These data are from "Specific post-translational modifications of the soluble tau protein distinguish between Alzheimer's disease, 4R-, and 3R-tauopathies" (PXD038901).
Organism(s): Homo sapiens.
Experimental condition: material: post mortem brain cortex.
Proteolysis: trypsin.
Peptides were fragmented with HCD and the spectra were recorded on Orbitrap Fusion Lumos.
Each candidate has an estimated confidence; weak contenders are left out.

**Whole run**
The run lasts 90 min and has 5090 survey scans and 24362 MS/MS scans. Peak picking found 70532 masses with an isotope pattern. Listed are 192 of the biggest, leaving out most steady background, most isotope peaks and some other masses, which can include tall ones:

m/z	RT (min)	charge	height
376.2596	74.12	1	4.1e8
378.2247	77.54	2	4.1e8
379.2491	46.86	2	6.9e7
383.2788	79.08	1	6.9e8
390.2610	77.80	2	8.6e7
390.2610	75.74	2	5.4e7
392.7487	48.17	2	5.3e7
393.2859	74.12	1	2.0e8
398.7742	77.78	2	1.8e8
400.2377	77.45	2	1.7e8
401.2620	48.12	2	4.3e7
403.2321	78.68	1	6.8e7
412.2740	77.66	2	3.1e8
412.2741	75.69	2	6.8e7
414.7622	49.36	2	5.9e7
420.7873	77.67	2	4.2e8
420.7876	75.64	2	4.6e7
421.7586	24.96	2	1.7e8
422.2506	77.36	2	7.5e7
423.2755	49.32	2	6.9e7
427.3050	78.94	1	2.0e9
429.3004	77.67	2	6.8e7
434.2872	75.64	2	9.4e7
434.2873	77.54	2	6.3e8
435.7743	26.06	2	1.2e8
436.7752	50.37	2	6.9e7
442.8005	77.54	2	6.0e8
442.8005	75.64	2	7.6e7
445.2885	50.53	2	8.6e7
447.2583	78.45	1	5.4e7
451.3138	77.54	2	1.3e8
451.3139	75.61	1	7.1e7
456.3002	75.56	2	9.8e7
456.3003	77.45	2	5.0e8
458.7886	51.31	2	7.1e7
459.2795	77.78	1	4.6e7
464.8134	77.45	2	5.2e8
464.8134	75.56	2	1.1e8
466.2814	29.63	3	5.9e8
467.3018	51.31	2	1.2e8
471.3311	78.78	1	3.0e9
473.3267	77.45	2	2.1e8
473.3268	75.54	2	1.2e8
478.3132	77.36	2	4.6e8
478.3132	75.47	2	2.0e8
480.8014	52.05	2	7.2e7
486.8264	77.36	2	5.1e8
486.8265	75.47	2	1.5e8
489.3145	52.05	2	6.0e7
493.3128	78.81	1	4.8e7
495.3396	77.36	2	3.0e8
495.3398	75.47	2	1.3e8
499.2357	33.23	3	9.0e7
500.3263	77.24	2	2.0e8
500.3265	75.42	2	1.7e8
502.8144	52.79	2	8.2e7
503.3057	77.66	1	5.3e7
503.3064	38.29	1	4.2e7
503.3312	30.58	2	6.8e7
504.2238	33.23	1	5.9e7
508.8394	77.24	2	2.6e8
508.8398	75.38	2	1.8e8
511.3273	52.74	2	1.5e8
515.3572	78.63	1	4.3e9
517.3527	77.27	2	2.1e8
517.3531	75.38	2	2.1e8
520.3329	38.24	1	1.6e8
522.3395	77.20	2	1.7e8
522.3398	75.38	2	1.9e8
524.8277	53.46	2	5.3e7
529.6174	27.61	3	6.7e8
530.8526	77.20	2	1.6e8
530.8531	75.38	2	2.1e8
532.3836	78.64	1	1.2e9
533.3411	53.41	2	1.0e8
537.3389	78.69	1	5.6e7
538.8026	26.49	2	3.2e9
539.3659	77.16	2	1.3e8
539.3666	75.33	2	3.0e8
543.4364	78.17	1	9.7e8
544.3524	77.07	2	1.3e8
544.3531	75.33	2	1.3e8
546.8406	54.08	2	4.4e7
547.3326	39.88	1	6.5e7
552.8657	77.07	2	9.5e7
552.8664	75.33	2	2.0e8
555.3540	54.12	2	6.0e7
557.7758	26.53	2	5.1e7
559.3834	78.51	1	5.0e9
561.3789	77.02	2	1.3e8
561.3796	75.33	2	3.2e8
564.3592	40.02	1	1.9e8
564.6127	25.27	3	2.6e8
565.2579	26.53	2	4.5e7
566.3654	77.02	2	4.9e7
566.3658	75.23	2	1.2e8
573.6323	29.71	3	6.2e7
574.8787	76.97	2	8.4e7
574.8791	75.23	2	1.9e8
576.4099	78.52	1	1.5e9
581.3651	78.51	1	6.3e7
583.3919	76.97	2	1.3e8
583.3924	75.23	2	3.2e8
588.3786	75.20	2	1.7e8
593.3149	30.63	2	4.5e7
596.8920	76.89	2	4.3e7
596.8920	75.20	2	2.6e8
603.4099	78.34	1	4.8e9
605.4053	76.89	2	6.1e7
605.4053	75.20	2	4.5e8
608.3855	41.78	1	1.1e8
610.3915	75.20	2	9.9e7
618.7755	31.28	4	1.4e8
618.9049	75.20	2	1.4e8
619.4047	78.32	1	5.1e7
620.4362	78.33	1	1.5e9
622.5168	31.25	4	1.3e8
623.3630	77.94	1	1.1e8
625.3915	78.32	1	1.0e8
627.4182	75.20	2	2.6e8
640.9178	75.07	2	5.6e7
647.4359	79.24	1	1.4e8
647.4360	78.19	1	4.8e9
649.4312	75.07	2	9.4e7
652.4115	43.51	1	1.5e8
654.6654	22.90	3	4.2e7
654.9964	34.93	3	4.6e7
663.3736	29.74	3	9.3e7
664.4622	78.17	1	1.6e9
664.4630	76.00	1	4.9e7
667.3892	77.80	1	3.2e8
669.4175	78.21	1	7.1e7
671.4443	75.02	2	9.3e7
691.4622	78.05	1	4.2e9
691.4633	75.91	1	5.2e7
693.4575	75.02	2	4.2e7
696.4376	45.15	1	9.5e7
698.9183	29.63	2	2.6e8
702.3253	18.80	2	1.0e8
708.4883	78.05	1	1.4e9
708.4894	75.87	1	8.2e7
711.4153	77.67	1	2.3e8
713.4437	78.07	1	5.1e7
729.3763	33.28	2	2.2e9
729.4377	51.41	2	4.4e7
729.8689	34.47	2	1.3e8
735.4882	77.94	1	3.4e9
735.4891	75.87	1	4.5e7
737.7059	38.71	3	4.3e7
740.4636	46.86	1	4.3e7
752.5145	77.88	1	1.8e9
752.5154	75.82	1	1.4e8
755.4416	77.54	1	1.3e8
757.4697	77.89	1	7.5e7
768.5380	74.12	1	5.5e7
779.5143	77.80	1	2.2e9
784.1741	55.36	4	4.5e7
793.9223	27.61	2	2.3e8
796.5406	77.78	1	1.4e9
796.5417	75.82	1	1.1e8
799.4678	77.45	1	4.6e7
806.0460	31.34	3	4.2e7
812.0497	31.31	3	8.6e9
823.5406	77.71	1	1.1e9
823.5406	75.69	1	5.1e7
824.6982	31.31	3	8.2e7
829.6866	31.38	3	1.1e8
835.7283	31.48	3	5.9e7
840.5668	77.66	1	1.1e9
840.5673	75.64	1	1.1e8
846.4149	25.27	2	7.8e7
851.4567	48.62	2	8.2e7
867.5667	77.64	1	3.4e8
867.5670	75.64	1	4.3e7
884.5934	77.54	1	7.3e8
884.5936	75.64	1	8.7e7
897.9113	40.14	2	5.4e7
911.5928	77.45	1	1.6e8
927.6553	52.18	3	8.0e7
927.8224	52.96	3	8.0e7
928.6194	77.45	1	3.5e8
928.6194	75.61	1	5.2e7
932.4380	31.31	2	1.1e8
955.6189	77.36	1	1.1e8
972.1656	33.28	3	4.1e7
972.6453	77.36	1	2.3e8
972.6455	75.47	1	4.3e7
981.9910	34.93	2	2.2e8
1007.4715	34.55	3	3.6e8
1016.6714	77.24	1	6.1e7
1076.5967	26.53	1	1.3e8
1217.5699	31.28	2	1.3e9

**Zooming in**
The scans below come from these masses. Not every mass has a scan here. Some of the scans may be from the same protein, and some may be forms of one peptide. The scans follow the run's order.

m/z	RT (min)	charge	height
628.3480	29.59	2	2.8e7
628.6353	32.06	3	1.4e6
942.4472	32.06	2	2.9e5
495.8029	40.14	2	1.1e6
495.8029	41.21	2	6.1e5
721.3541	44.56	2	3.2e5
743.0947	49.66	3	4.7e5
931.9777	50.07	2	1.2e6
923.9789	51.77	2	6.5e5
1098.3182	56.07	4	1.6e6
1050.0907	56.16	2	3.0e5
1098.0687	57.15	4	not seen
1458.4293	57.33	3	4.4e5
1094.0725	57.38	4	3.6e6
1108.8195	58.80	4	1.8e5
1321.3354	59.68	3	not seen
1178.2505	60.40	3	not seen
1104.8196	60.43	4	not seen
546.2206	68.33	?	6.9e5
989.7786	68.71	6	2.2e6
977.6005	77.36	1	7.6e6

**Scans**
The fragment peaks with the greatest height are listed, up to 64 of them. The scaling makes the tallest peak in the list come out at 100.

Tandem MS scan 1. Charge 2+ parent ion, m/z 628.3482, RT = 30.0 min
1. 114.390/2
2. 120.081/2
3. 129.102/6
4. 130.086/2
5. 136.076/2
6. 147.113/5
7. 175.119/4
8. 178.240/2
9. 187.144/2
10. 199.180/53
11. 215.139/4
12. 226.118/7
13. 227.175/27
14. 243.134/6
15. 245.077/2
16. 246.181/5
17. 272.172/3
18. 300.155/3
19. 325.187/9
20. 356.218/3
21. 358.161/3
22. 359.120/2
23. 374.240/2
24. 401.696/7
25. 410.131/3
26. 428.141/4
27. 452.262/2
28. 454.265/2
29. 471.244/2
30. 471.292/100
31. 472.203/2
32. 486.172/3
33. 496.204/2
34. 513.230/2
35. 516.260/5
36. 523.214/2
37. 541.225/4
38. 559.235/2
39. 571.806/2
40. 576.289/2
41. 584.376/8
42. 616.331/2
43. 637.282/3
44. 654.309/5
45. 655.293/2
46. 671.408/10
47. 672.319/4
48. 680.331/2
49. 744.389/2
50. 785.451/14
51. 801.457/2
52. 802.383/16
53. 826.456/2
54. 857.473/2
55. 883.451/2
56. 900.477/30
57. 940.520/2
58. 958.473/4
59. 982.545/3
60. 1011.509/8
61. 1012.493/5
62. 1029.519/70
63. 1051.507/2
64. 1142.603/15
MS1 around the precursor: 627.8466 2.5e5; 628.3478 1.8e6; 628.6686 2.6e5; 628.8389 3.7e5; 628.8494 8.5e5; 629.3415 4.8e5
Ranking:
1) ILEDNSIPQVK [99%]
From: Pyruvate dehydrogenase E1 component subunit beta, mitochondrial (PDHB, P11177)
Interpreted peaks: y1-H2O = 129.102, y1-NH3 = 130.086, y1 = 147.113, a2 = 199.180, LE-CO internal = 215.139, PQ internal = 226.118, b2 = 227.175, LE internal = 243.134, ED internal = 245.077, y2 = 246.181, PQV internal = 325.187, b3 = 356.218, LED internal = 358.161, EDN internal = 359.120, y3 = 374.240, y4-NH3 = 454.265, b4 = 471.244, y4 = 471.292, LEDN internal = 472.203, y10 2+ = 571.806, y5 = 584.376, b6-H2O = 654.309, b6-NH3 = 655.293, y6 = 671.408, b6 = 672.319, y7 = 785.451, y8-NH3 = 883.451, y8 = 900.477, y9-H2O = 1011.509, y9-NH3 = 1012.493, y9 = 1029.519, y10 = 1142.603

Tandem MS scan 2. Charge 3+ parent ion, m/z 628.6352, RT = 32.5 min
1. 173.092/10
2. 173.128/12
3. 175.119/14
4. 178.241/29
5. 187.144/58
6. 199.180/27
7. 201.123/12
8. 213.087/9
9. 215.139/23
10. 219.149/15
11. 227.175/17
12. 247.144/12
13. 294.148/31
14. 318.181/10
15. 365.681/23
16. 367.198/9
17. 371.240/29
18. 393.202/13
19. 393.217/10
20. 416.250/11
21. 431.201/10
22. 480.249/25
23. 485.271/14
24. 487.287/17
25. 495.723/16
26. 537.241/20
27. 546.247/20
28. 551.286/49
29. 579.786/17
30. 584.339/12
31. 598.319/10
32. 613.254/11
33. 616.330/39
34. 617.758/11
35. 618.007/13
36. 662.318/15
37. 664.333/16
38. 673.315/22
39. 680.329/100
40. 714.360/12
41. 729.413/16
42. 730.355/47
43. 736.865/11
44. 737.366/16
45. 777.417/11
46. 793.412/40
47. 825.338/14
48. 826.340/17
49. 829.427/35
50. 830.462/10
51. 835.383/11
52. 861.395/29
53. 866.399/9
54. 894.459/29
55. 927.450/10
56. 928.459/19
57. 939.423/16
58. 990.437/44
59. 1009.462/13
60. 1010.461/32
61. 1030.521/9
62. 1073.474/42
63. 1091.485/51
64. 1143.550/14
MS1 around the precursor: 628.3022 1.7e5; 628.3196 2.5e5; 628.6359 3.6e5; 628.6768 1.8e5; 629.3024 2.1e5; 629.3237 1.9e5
Ranking:
1) TIRPM(ox)DMETIEASVM(ox)K [95%]
From: Pyruvate dehydrogenase E1 component subunit beta, mitochondrial (PDHB, P11177)
Interpreted peaks: a2 = 187.144, b2 = 215.139, y2 = 294.148, b6 2+ = 365.681, b3 = 371.240, y3 = 393.217, y4-CH4SO = 416.250, b7 2+ = 431.201, y4 = 480.249, y5-CH4SO = 487.287, b8 2+ = 495.723, b9-H2O 2+ = 537.241, b9 2+ = 546.247, y5 = 551.286, y6-CH4SO = 616.330, y6-H2O = 662.318, y6 = 680.329, y7-CH4SO = 729.413, b6 = 730.355, y7 = 793.412, y8-CH4SO = 830.462, y14 2+ = 835.383, b7 = 861.395, y8 = 894.459, b8 = 990.437, b9-H2O = 1073.474, b9 = 1091.485

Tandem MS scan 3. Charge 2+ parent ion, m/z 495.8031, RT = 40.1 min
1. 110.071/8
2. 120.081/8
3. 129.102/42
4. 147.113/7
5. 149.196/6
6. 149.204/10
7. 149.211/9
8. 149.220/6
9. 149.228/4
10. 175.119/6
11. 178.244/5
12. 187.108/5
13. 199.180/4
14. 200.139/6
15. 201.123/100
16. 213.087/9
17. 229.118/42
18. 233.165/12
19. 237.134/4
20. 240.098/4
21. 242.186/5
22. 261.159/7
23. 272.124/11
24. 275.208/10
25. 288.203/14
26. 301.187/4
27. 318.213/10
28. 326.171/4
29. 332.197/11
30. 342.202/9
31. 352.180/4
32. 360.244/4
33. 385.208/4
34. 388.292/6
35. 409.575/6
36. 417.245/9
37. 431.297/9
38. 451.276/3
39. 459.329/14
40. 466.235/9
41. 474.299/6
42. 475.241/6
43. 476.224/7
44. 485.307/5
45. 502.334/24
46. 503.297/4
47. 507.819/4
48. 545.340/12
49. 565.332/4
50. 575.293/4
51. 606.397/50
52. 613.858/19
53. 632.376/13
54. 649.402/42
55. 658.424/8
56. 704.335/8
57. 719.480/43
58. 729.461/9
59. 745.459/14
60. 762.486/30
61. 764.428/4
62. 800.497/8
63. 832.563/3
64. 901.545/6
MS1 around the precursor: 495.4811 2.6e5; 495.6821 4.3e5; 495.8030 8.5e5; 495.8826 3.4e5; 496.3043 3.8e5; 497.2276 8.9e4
Ranking:
1) DIIFAIK(carb)K [85%]
From: Pyruvate dehydrogenase E1 component subunit beta, mitochondrial (PDHB, P11177)
Interpreted peaks: imm(F) = 120.081, y1-H2O = 129.102, y1 = 147.113, a2 = 201.123, b2 = 229.118, IF-CO internal = 233.165, IF internal = 261.159, y2-NH3 = 301.187, y2 = 318.213, IFA internal = 332.197, b3 = 342.202, y3 = 431.297, y4-NH3 = 485.307, y4 = 502.334, FAIK(carb) internal = 503.297, y5-NH3 = 632.376, y5 = 649.402, y6-NH3 = 745.459, y6 = 762.486

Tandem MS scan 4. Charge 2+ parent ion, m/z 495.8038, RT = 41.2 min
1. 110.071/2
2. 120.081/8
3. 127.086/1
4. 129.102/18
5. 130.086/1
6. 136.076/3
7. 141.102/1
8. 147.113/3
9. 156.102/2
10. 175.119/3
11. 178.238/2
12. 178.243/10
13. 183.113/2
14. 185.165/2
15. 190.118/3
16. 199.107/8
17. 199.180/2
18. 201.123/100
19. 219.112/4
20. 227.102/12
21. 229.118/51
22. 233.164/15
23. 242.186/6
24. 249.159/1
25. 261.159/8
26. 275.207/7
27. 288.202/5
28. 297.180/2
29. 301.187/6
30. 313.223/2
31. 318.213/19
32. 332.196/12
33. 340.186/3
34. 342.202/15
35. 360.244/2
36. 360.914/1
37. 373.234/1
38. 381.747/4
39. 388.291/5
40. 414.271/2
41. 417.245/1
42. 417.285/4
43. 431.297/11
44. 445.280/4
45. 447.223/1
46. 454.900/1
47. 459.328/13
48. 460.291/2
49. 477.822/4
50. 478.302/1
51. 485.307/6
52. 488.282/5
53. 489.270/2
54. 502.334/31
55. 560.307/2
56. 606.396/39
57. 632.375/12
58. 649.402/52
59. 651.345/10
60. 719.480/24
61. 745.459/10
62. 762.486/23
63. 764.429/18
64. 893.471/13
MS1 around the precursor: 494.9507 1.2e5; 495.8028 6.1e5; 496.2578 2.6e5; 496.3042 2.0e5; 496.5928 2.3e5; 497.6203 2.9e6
Same precursor as scan 3. Shared peaks include that scan's b2, b3, y1, y2, y3, y4, y5 and y6.
Ranking:
1) DIIFAIK(carb)K [90%]
From: Pyruvate dehydrogenase E1 component subunit beta, mitochondrial (PDHB, P11177)
Interpreted peaks: imm(F) = 120.081, y1-H2O = 129.102, y1-NH3 = 130.086, y1 = 147.113, a2 = 201.123, FA internal = 219.112, b2 = 229.118, IF-CO internal = 233.164, IF internal = 261.159, y2-NH3 = 301.187, y2 = 318.213, IFA internal = 332.196, b3 = 342.202, y6-NH3 2+ = 373.234, y6 2+ = 381.747, y3-NH3 = 414.271, y3 = 431.297, IIFA internal = 445.280, y4-NH3 = 485.307, b4 = 489.270, y4 = 502.334, b5 = 560.307, y5-NH3 = 632.375, y5 = 649.402, y6-NH3 = 745.459, y6 = 762.486

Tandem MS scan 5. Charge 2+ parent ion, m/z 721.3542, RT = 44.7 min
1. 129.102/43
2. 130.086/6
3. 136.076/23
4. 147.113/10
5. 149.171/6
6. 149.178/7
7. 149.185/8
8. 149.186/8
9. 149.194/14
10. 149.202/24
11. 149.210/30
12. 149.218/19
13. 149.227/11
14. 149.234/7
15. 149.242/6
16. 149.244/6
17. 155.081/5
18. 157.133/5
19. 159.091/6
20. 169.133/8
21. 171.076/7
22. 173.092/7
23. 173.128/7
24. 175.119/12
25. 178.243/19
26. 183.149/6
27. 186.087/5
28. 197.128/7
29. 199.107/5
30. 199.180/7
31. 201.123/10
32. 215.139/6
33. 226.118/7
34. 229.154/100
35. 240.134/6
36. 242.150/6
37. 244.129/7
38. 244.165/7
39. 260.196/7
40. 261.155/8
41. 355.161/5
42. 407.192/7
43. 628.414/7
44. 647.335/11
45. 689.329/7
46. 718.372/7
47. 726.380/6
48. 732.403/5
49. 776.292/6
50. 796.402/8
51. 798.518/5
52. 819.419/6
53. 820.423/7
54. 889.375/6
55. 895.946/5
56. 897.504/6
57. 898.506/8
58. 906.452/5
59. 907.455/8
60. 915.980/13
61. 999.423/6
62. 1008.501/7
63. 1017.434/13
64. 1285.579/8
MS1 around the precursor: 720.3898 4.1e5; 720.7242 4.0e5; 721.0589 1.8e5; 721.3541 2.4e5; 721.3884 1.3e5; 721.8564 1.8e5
Ranking:
1) TYYM(ox)SGGLQPVPI [70%]
From: Pyruvate dehydrogenase E1 component subunit beta, mitochondrial (PDHB, P11177), if the peptide is right
Interpreted peaks: imm(Y) = 136.076, y2 = 229.154, b7 = 776.292, b8 = 889.375, b9-H2O = 999.423, b9 = 1017.434

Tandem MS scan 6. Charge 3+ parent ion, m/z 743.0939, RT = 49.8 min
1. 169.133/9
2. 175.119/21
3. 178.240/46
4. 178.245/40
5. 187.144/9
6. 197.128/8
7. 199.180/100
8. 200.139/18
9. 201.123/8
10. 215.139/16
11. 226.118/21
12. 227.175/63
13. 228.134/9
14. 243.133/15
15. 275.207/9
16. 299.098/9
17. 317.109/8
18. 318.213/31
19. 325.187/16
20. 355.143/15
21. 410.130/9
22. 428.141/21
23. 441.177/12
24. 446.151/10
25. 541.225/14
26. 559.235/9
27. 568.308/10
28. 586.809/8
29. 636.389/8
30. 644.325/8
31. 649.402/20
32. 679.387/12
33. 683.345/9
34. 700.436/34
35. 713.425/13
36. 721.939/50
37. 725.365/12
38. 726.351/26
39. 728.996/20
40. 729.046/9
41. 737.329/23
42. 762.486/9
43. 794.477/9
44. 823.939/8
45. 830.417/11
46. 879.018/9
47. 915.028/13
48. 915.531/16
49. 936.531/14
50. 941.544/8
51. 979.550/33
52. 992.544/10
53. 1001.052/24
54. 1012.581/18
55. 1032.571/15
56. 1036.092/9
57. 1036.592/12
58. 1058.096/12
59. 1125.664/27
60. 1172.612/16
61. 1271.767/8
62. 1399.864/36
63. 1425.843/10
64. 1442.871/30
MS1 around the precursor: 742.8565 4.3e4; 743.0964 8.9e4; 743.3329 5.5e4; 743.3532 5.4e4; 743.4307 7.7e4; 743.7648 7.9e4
Ranking:
1) ILEDNSIPQVKDIIFAIKK(carb) [20%]
2) ILEDNSIPQVKDIIFAIK(carb)K [15%]
The site of the modification is ambiguous.
From: Pyruvate dehydrogenase E1 component subunit beta, mitochondrial (PDHB, P11177), if the peptide is right
Interpreted peaks for the leading candidate: a2 = 199.180, b2 = 227.175, DNS-H2O internal = 299.098, DNS internal = 317.109, y2 = 318.213, PQV internal = 325.187, EDNS internal = 446.151, PQVKD internal = 568.308, y5 = 649.402, y12-NH3 2+ = 713.425, y12 2+ = 721.939, y6 = 762.486, y15 2+ = 879.018, y16 2+ = 936.531, y17-NH3 2+ = 992.544, y17 2+ = 1001.052, y12-NH3 = 1425.843, y12 = 1442.871

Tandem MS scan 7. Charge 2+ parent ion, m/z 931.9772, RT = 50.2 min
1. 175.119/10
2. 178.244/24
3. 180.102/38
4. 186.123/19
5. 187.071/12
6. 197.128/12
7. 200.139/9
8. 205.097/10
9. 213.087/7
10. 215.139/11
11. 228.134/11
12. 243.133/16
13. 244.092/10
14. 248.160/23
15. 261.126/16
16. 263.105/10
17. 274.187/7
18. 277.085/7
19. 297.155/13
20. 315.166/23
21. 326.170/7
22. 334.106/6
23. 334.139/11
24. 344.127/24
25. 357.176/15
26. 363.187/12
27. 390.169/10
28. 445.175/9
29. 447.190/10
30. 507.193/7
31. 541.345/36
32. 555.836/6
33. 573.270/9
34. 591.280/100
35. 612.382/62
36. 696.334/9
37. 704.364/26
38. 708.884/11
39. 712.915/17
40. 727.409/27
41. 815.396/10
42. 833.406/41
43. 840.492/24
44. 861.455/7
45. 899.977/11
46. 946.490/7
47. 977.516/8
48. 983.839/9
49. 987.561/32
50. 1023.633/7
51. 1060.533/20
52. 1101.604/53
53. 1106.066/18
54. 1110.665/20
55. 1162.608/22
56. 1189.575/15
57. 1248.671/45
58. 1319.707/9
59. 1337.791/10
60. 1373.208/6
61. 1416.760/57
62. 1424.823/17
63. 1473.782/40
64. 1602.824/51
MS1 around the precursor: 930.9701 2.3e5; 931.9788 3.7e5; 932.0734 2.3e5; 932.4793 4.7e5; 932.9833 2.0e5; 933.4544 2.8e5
Ranking:
1) IM(ox)EGPAFNFLDAPAVRV [99%]
From: Pyruvate dehydrogenase E1 component subunit beta, mitochondrial (PDHB, P11177)
Interpreted peaks: b2-CH4SO = 197.128, b2 = 261.126, y2 = 274.187, b3-CH4SO = 326.170, M(ox)EG internal = 334.106, b3 = 390.169, b4 = 447.190, y5 = 541.345, y6 = 612.382, y13 2+ = 708.884, y7 = 727.409, y8 = 840.492, prec-CH4SO 2+ = 899.977, y9 = 987.561, y10 = 1101.604, y11 = 1248.671, y12 = 1319.707, y13 = 1416.760, y14 = 1473.782, y15 = 1602.824

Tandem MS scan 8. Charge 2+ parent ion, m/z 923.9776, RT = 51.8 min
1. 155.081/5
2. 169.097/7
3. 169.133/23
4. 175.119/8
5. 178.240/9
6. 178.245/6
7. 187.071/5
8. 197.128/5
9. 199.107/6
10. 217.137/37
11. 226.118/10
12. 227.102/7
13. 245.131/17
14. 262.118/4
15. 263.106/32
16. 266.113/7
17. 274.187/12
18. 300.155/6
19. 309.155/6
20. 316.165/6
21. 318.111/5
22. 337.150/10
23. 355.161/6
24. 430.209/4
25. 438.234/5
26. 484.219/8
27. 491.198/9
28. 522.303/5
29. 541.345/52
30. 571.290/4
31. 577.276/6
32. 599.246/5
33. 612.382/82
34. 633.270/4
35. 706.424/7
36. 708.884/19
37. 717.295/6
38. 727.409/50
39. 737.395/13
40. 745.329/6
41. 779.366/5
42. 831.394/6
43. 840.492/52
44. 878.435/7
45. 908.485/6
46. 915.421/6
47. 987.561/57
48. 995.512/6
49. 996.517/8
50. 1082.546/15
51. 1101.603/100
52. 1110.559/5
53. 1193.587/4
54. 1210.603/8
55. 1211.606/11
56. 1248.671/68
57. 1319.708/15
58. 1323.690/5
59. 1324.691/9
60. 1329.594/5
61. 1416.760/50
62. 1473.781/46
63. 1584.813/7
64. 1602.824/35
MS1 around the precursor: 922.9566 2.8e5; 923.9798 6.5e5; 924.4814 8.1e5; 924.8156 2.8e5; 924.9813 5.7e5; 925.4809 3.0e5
Relative to scan 7, this peptide measures about 16.00 Da lighter. The peaks in common include that scan's y9, y10, y11, y12, y13, y13 2+, y14 and y15. Moved by the same mass: that scan's b2 to 245.131.
Ranking:
1) IMEGPAFNFLDAPAVRV [99%]
From: Pyruvate dehydrogenase E1 component subunit beta, mitochondrial (PDHB, P11177)
Interpreted peaks: GP internal = 155.081, PA internal = 169.097, EG internal = 187.071, a2 = 217.137, GPA internal = 226.118, b2 = 245.131, FN internal = 262.118, y2 = 274.187, LDA internal = 300.155, PAF internal = 316.165, MEG internal = 318.111, EGPA internal = 355.161, PAFN internal = 430.209, y5 = 541.345, PAFNF internal = 577.276, y6 = 612.382, y13 2+ = 708.884, y7 = 727.409, y14 2+ = 737.395, y8 = 840.492, y9 = 987.561, y10 = 1101.603, y11 = 1248.671, y12 = 1319.708, y13 = 1416.760, y14 = 1473.781, y15-H2O = 1584.813, y15 = 1602.824

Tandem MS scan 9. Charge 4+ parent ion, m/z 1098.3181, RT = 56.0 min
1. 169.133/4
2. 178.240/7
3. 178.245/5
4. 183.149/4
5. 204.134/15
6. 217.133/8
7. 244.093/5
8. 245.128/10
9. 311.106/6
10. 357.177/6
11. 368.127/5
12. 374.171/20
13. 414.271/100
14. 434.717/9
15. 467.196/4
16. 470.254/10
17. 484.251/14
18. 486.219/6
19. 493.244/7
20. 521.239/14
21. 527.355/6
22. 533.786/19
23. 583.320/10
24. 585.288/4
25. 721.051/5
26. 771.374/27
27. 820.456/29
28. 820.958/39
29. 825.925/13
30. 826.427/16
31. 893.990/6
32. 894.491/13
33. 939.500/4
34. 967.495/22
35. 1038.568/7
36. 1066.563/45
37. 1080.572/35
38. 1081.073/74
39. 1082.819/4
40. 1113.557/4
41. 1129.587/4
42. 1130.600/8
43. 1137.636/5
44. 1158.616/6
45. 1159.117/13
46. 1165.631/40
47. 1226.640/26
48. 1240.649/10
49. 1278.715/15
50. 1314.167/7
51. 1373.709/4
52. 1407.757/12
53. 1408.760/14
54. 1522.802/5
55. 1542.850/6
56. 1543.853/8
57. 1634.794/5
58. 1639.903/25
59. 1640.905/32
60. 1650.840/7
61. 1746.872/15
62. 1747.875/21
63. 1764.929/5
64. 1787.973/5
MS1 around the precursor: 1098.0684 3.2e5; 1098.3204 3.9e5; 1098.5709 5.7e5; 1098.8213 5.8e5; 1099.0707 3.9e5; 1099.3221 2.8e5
Ranking:
1) SAIRDNNPVVVLENELM(ox)YGVPFEFPPEAQSKDFLIPIGK as its M+1 isotope [90%]
From: Pyruvate dehydrogenase E1 component subunit beta, mitochondrial (PDHB, P11177)
Interpreted peaks: y2 = 204.134, PF-CO internal = 217.133, EN internal = 244.093, PF internal = 245.128, M(ox)Y internal = 311.106, LEN internal = 357.177, M(ox)YG internal = 368.127, PFE internal = 374.171, y4 = 414.271, b8 2+ = 434.717, M(ox)YGV internal = 467.196, b9 2+ = 484.251, LENE internal = 486.219, PFEF internal = 521.239, y5 = 527.355, b10 2+ = 533.786, b11 2+ = 583.320, b7 = 771.374, y15 2+ = 820.456, y15 2+ 13C = 820.958, b15 2+ = 825.925, b15 2+ 13C = 826.427, y16 2+ = 893.990, y16 2+ 13C = 894.491, a9 = 939.500, b9 = 967.495, a10 = 1038.568, b10 = 1066.563, y19 2+ = 1080.572, y19 2+ 13C = 1081.073, a11 = 1137.636, y21 2+ = 1158.616, y21 2+ 13C = 1159.117, b11 = 1165.631, b12 = 1278.715, b13 = 1407.757, b13 13C = 1408.760, y14 = 1542.850, y14 13C = 1543.853, y15 = 1639.903, y15 13C = 1640.905, b15 = 1650.840

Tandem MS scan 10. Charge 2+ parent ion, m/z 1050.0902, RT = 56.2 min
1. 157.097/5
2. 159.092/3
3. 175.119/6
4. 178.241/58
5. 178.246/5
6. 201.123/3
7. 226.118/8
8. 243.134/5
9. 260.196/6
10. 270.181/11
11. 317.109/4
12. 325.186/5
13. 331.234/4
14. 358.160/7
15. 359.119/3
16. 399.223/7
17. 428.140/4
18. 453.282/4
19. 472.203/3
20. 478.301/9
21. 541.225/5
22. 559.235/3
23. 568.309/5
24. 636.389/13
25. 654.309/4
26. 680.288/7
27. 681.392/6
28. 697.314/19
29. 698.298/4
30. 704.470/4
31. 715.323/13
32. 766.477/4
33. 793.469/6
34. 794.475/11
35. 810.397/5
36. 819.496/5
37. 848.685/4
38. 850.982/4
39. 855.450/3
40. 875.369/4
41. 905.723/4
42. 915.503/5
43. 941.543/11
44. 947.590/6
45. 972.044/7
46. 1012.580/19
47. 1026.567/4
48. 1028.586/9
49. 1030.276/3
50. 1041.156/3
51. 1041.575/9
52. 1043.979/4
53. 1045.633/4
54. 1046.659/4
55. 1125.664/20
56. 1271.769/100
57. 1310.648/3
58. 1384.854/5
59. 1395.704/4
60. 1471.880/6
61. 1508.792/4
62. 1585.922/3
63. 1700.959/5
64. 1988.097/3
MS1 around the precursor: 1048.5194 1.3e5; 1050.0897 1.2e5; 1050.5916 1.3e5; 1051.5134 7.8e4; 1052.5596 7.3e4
Ranking:
1) (carb)-ILEDNSIPQVKDIIFAIK [85%]
From: Pyruvate dehydrogenase E1 component subunit beta, mitochondrial (PDHB, P11177)
Interpreted peaks: b1 = 157.097, SI internal = 201.123, PQ internal = 226.118, LE internal = 243.134, y2 = 260.196, b2 = 270.181, DNS internal = 317.109, PQV internal = 325.186, y3 = 331.234, LED internal = 358.160, EDN internal = 359.119, b3 = 399.223, PQVK internal = 453.282, LEDN internal = 472.203, y4 = 478.301, PQVKD internal = 568.309, y11 2+ = 636.389, PQVKDI internal = 681.392, b6-H2O = 697.314, b6-NH3 = 698.298, y6 = 704.470, b6 = 715.323, y14 2+ = 793.469, b7-H2O = 810.397, y7 = 819.496, y15 2+ = 850.982, y16 2+ = 915.503, y8 = 947.590, y17 2+ = 972.044, prec-NH3 2+ = 1041.575, y9 = 1046.659, y11 = 1271.769, y12 = 1384.854, b12 = 1395.704, y13 = 1471.880, b13 = 1508.792, y14 = 1585.922, y15 = 1700.959

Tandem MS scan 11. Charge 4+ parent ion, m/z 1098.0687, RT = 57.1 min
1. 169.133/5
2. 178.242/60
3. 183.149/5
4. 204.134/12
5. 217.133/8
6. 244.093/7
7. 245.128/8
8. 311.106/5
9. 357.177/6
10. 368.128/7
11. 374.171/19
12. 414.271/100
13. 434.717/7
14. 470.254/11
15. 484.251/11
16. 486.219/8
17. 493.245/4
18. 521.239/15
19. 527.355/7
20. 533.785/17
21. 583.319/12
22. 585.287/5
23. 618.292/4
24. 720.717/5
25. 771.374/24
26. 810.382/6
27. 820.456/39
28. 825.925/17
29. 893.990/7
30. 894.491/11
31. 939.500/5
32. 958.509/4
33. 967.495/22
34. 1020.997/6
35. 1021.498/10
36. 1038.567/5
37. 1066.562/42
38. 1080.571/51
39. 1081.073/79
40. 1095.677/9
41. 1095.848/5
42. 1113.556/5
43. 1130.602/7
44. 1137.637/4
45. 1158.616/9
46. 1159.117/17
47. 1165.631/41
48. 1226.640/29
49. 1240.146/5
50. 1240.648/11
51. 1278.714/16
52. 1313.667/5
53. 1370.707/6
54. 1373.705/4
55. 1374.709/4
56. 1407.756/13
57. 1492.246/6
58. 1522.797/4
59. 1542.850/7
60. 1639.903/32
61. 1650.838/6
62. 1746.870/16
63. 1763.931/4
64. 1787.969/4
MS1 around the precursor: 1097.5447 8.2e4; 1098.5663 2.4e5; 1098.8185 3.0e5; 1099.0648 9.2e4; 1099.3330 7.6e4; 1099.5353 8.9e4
Ranking:
1) SAIRDNNPVVVLENELM(ox)YGVPFEFPPEAQSKDFLIPIGK [99%]
From: Pyruvate dehydrogenase E1 component subunit beta, mitochondrial (PDHB, P11177)
Interpreted peaks: y2 = 204.134, PF-CO internal = 217.133, EN internal = 244.093, PF internal = 245.128, M(ox)Y internal = 311.106, LEN internal = 357.177, M(ox)YG internal = 368.128, PFE internal = 374.171, y4 = 414.271, b8 2+ = 434.717, b9 2+ = 484.251, LENE internal = 486.219, PFEF internal = 521.239, y5 = 527.355, b10 2+ = 533.785, b11 2+ = 583.319, PFEFP internal = 618.292, y19 3+ = 720.717, b7 = 771.374, y15 2+ = 820.456, b15 2+ = 825.925, y16 2+ = 893.990, y16 2+ 13C = 894.491, a9 = 939.500, y17 2+ = 958.509, b9 = 967.495, a10 = 1038.567, b10 = 1066.562, y19 2+ = 1080.571, y19 2+ 13C = 1081.073, a11 = 1137.637, y21 2+ = 1158.616, y21 2+ 13C = 1159.117, b11 = 1165.631, y22 2+ = 1240.146, y22 2+ 13C = 1240.648, b12 = 1278.714, y23 2+ = 1313.667, b13 = 1407.756, y14 = 1542.850, y15 = 1639.903, b15 = 1650.838, b16 = 1763.931

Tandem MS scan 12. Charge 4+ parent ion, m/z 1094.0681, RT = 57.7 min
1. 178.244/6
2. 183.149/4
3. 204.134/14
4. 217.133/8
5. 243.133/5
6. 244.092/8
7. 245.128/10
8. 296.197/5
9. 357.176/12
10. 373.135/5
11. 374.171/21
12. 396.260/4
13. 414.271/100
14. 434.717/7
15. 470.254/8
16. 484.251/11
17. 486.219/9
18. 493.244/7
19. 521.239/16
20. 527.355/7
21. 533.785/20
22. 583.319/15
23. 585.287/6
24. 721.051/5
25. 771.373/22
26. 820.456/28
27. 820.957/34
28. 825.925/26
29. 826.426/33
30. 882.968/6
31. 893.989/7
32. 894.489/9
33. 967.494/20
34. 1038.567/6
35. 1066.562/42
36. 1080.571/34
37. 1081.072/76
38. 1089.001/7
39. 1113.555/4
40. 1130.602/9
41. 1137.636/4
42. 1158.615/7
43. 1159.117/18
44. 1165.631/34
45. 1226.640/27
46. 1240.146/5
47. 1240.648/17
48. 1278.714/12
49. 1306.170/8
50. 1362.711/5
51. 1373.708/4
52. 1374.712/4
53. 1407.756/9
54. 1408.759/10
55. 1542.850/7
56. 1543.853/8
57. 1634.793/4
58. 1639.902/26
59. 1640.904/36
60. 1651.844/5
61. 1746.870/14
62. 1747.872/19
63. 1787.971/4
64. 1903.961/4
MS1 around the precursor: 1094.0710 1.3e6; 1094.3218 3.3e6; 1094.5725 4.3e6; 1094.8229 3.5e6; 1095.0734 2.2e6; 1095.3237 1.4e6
Relative to scan 11, the neutral mass is about 16.00 Da lighter. Recurring here: that scan's y5, y14, y15, y15 2+, y16 2+, y19 2+, y21 2+ and y22 2+.
Ranking:
1) SAIRDNNPVVVLENELMYGVPFEFPPEAQSKDFLIPIGK [90%]
From: Pyruvate dehydrogenase E1 component subunit beta, mitochondrial (PDHB, P11177)
Interpreted peaks: y2 = 204.134, PF-CO internal = 217.133, LE internal = 243.133, EN internal = 244.092, PF internal = 245.128, PVV internal = 296.197, LEN internal = 357.176, ENE internal = 373.135, ELM internal = 374.171, y4-H2O = 396.260, y4 = 414.271, b8 2+ = 434.717, b9 2+ = 484.251, LENE internal = 486.219, PFEF internal = 521.239, y5 = 527.355, b10 2+ = 533.785, b11 2+ = 583.319, b7 = 771.373, y15 2+ = 820.456, y15 2+ 13C = 820.957, b15 2+ = 825.925, b15 2+ 13C = 826.426, y16 2+ = 893.989, y16 2+ 13C = 894.489, b9 = 967.494, a10 = 1038.567, b10 = 1066.562, y19 2+ = 1080.571, y19 2+ 13C = 1081.072, a11 = 1137.636, y21 2+ = 1158.615, b11 = 1165.631, y22 2+ = 1240.146, b12 = 1278.714, b13 = 1407.756, b13 13C = 1408.759, y14 = 1542.850, y14 13C = 1543.853, y15 = 1639.902, y15 13C = 1640.904

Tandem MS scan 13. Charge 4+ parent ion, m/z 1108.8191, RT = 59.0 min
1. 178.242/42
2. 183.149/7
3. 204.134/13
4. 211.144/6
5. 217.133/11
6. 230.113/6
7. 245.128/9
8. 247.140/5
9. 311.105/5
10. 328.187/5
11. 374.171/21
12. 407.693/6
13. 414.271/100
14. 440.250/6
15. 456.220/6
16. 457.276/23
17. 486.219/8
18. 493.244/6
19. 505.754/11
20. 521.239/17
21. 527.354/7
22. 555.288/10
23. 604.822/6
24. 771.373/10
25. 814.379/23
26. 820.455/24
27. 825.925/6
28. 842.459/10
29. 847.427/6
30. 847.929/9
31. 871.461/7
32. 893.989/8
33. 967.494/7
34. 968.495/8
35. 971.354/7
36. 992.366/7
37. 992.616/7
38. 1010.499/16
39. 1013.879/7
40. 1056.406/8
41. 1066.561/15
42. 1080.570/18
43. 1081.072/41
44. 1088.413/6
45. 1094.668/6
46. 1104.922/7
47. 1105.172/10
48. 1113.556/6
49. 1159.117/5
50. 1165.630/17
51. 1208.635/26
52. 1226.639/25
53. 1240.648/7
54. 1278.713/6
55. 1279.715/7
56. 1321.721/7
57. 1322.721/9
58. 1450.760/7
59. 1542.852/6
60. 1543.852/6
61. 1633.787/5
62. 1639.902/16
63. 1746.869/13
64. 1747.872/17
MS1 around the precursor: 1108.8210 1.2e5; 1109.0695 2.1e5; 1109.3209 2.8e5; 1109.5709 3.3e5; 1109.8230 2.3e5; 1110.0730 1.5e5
Ranking: unidentified

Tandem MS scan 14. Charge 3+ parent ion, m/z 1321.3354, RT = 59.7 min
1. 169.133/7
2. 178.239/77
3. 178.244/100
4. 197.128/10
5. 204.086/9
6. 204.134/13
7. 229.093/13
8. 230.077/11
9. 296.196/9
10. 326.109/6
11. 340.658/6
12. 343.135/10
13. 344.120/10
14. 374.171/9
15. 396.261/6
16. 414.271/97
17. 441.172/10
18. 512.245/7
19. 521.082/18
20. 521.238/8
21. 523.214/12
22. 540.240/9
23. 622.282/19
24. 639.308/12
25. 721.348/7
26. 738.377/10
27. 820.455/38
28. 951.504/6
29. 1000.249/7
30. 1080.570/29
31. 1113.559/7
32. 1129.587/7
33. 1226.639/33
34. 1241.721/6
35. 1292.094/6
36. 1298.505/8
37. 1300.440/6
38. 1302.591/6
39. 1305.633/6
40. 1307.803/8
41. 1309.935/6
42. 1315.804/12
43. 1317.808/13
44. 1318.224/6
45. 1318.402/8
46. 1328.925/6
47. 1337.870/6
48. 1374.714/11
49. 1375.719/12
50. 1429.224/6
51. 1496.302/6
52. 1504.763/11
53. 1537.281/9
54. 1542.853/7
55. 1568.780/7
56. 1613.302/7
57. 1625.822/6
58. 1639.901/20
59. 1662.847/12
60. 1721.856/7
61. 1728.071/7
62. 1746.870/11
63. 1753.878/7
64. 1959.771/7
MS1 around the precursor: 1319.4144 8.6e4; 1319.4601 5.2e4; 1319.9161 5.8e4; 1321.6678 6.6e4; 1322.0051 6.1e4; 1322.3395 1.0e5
Compared with scan 11, the neutral mass is about 427.26 Da lighter. Recurring here: scan 11's y2, y4, y14, y15, y15 2+ and y19 2+. Shifted by that mass: scan 11's b7 to 344.120 (b3 here), b9 to 540.240 (b5 here), b10 to 639.308 (b6 here), b11 to 738.377 (b7 here).
Ranking:
1) DNNPVVVLENELM(ox)YGVPFEFPPEAQSKDFLIPIGK [90%]
From: Pyruvate dehydrogenase E1 component subunit beta, mitochondrial (PDHB, P11177)
Interpreted peaks: y2 = 204.134, b2 = 230.077, PVV internal = 296.196, b3-H2O = 326.109, b3 = 344.120, PFE internal = 374.171, y4-H2O = 396.261, y4 = 414.271, b4 = 441.172, a5 = 512.245, PFEF internal = 521.238, b5-NH3 = 523.214, b5 = 540.240, b6-NH3 = 622.282, b6 = 639.308, b7-NH3 = 721.348, b7 = 738.377, y15 2+ = 820.455, y19 2+ = 1080.570, y14 = 1542.853, y15 = 1639.901

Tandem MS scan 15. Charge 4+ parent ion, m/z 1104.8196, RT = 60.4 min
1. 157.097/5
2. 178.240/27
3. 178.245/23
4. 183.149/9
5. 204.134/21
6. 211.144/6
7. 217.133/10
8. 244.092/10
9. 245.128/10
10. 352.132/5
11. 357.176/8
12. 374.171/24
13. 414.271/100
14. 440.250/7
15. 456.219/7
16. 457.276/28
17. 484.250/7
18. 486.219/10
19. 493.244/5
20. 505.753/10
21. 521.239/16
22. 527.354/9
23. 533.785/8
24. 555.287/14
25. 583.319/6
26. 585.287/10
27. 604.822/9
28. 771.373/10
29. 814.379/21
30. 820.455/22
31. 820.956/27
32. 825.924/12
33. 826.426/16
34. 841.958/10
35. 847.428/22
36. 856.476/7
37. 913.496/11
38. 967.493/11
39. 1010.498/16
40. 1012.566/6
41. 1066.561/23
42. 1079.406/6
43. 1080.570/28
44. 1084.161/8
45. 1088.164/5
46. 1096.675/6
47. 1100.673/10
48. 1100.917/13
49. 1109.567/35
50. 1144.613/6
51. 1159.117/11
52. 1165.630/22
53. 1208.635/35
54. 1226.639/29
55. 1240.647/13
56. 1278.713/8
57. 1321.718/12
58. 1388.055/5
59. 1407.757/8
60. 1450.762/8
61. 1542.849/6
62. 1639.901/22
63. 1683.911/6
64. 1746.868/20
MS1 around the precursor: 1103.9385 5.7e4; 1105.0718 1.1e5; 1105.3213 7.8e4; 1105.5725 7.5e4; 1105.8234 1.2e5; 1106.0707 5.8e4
Ranking: no confident match

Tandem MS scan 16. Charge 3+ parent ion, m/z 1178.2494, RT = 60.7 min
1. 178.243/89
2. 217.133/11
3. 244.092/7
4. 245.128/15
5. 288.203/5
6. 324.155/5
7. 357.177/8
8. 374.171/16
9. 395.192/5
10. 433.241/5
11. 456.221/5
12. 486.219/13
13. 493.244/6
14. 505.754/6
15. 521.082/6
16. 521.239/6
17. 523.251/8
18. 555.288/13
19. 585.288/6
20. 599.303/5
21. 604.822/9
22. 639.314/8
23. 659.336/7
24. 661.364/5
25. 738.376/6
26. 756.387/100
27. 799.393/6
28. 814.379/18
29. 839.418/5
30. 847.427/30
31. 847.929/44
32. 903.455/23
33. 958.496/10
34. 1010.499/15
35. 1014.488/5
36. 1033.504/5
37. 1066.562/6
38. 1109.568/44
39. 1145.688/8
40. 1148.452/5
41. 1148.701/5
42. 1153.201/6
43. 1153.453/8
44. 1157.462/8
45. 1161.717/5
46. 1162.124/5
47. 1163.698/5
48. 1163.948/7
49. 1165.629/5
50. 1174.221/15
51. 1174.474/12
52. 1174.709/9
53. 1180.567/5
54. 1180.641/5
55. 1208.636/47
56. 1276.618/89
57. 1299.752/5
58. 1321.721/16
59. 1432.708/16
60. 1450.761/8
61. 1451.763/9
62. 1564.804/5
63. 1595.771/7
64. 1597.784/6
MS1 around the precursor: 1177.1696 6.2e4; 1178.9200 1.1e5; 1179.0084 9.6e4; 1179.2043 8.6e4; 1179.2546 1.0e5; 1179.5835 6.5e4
Ranking:
1) (carb)-SAIRDNNPVVVLENELMYGVPFEFPPEAQSK [60%]
From: Pyruvate dehydrogenase E1 component subunit beta, mitochondrial (PDHB, P11177), if the peptide is right
Interpreted peaks: PF-CO internal = 217.133, EN internal = 244.092, PF internal = 245.128, PPE internal = 324.155, LEN internal = 357.177, ELM internal = 374.171, PPEA internal = 395.192, y4 = 433.241, b8 2+ = 456.221, LENE internal = 486.219, b9 2+ = 505.754, PFEF internal = 521.239, PPEAQ internal = 523.251, b10 2+ = 555.288, b11 2+ = 604.822, y6 = 659.336, b12 2+ = 661.364, y7-H2O = 738.376, y7 = 756.387, b7 = 814.379, b15 2+ = 847.427, b15 2+ 13C = 847.929, y8 = 903.455, b9 = 1010.499, y9-H2O = 1014.488, b10 = 1109.568, a11 = 1180.641, b11 = 1208.636, y11 = 1276.618, b12 = 1321.721, y13 = 1432.708, b13 = 1450.761, b13 13C = 1451.763, b14 = 1564.804, y14 = 1595.771

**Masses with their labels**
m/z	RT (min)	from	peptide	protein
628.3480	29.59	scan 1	ILEDNSIPQVK	PDHB
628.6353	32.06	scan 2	TIRPM(ox)DMETIEASVM(ox)K	PDHB
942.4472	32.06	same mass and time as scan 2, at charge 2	TIRPM(ox)DMETIEASVM(ox)K	PDHB
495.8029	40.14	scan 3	DIIFAIK(carb)K	PDHB
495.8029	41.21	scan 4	DIIFAIK(carb)K	PDHB
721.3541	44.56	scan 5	TYYM(ox)SGGLQPVPI (uncertain)	PDHB, if the peptide is right
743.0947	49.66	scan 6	ILEDNSIPQVKDIIFAIKK(carb) (only a guess)	PDHB, if the peptide is right
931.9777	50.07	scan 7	IM(ox)EGPAFNFLDAPAVRV	PDHB
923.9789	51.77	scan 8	IMEGPAFNFLDAPAVRV	PDHB
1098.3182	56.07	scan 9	SAIRDNNPVVVLENELM(ox)YGVPFEFPPEAQSKDFLIPIGK as its M+1 isotope	PDHB
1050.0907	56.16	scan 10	(carb)-ILEDNSIPQVKDIIFAIK	PDHB
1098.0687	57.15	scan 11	SAIRDNNPVVVLENELM(ox)YGVPFEFPPEAQSKDFLIPIGK	PDHB
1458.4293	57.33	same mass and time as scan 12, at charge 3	SAIRDNNPVVVLENELMYGVPFEFPPEAQSKDFLIPIGK	PDHB
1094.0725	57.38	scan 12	SAIRDNNPVVVLENELMYGVPFEFPPEAQSKDFLIPIGK	PDHB
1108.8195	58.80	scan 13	not assigned	-
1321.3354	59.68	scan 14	DNNPVVVLENELM(ox)YGVPFEFPPEAQSKDFLIPIGK	PDHB
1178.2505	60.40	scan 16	(carb)-SAIRDNNPVVVLENELMYGVPFEFPPEAQSK (uncertain)	PDHB, if the peptide is right
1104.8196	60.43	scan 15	not assigned	-
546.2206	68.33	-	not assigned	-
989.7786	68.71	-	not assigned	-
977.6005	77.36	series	probably a PEG-type polymer or detergent, one of a series 44.026 Da apart in neutral mass	-

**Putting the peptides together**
- Scans 1, 2, 3, 4, 7, 8, 9, 10, 11, 12 and 14: 7 peptides of Pyruvate dehydrogenase E1 component subunit beta, mitochondrial (PDHB, P11177). These scans cover residues 189-227, 270-285, 309-325 and 337-355 of its 359 residues. Scans 5, 6 and 16 may belong here too.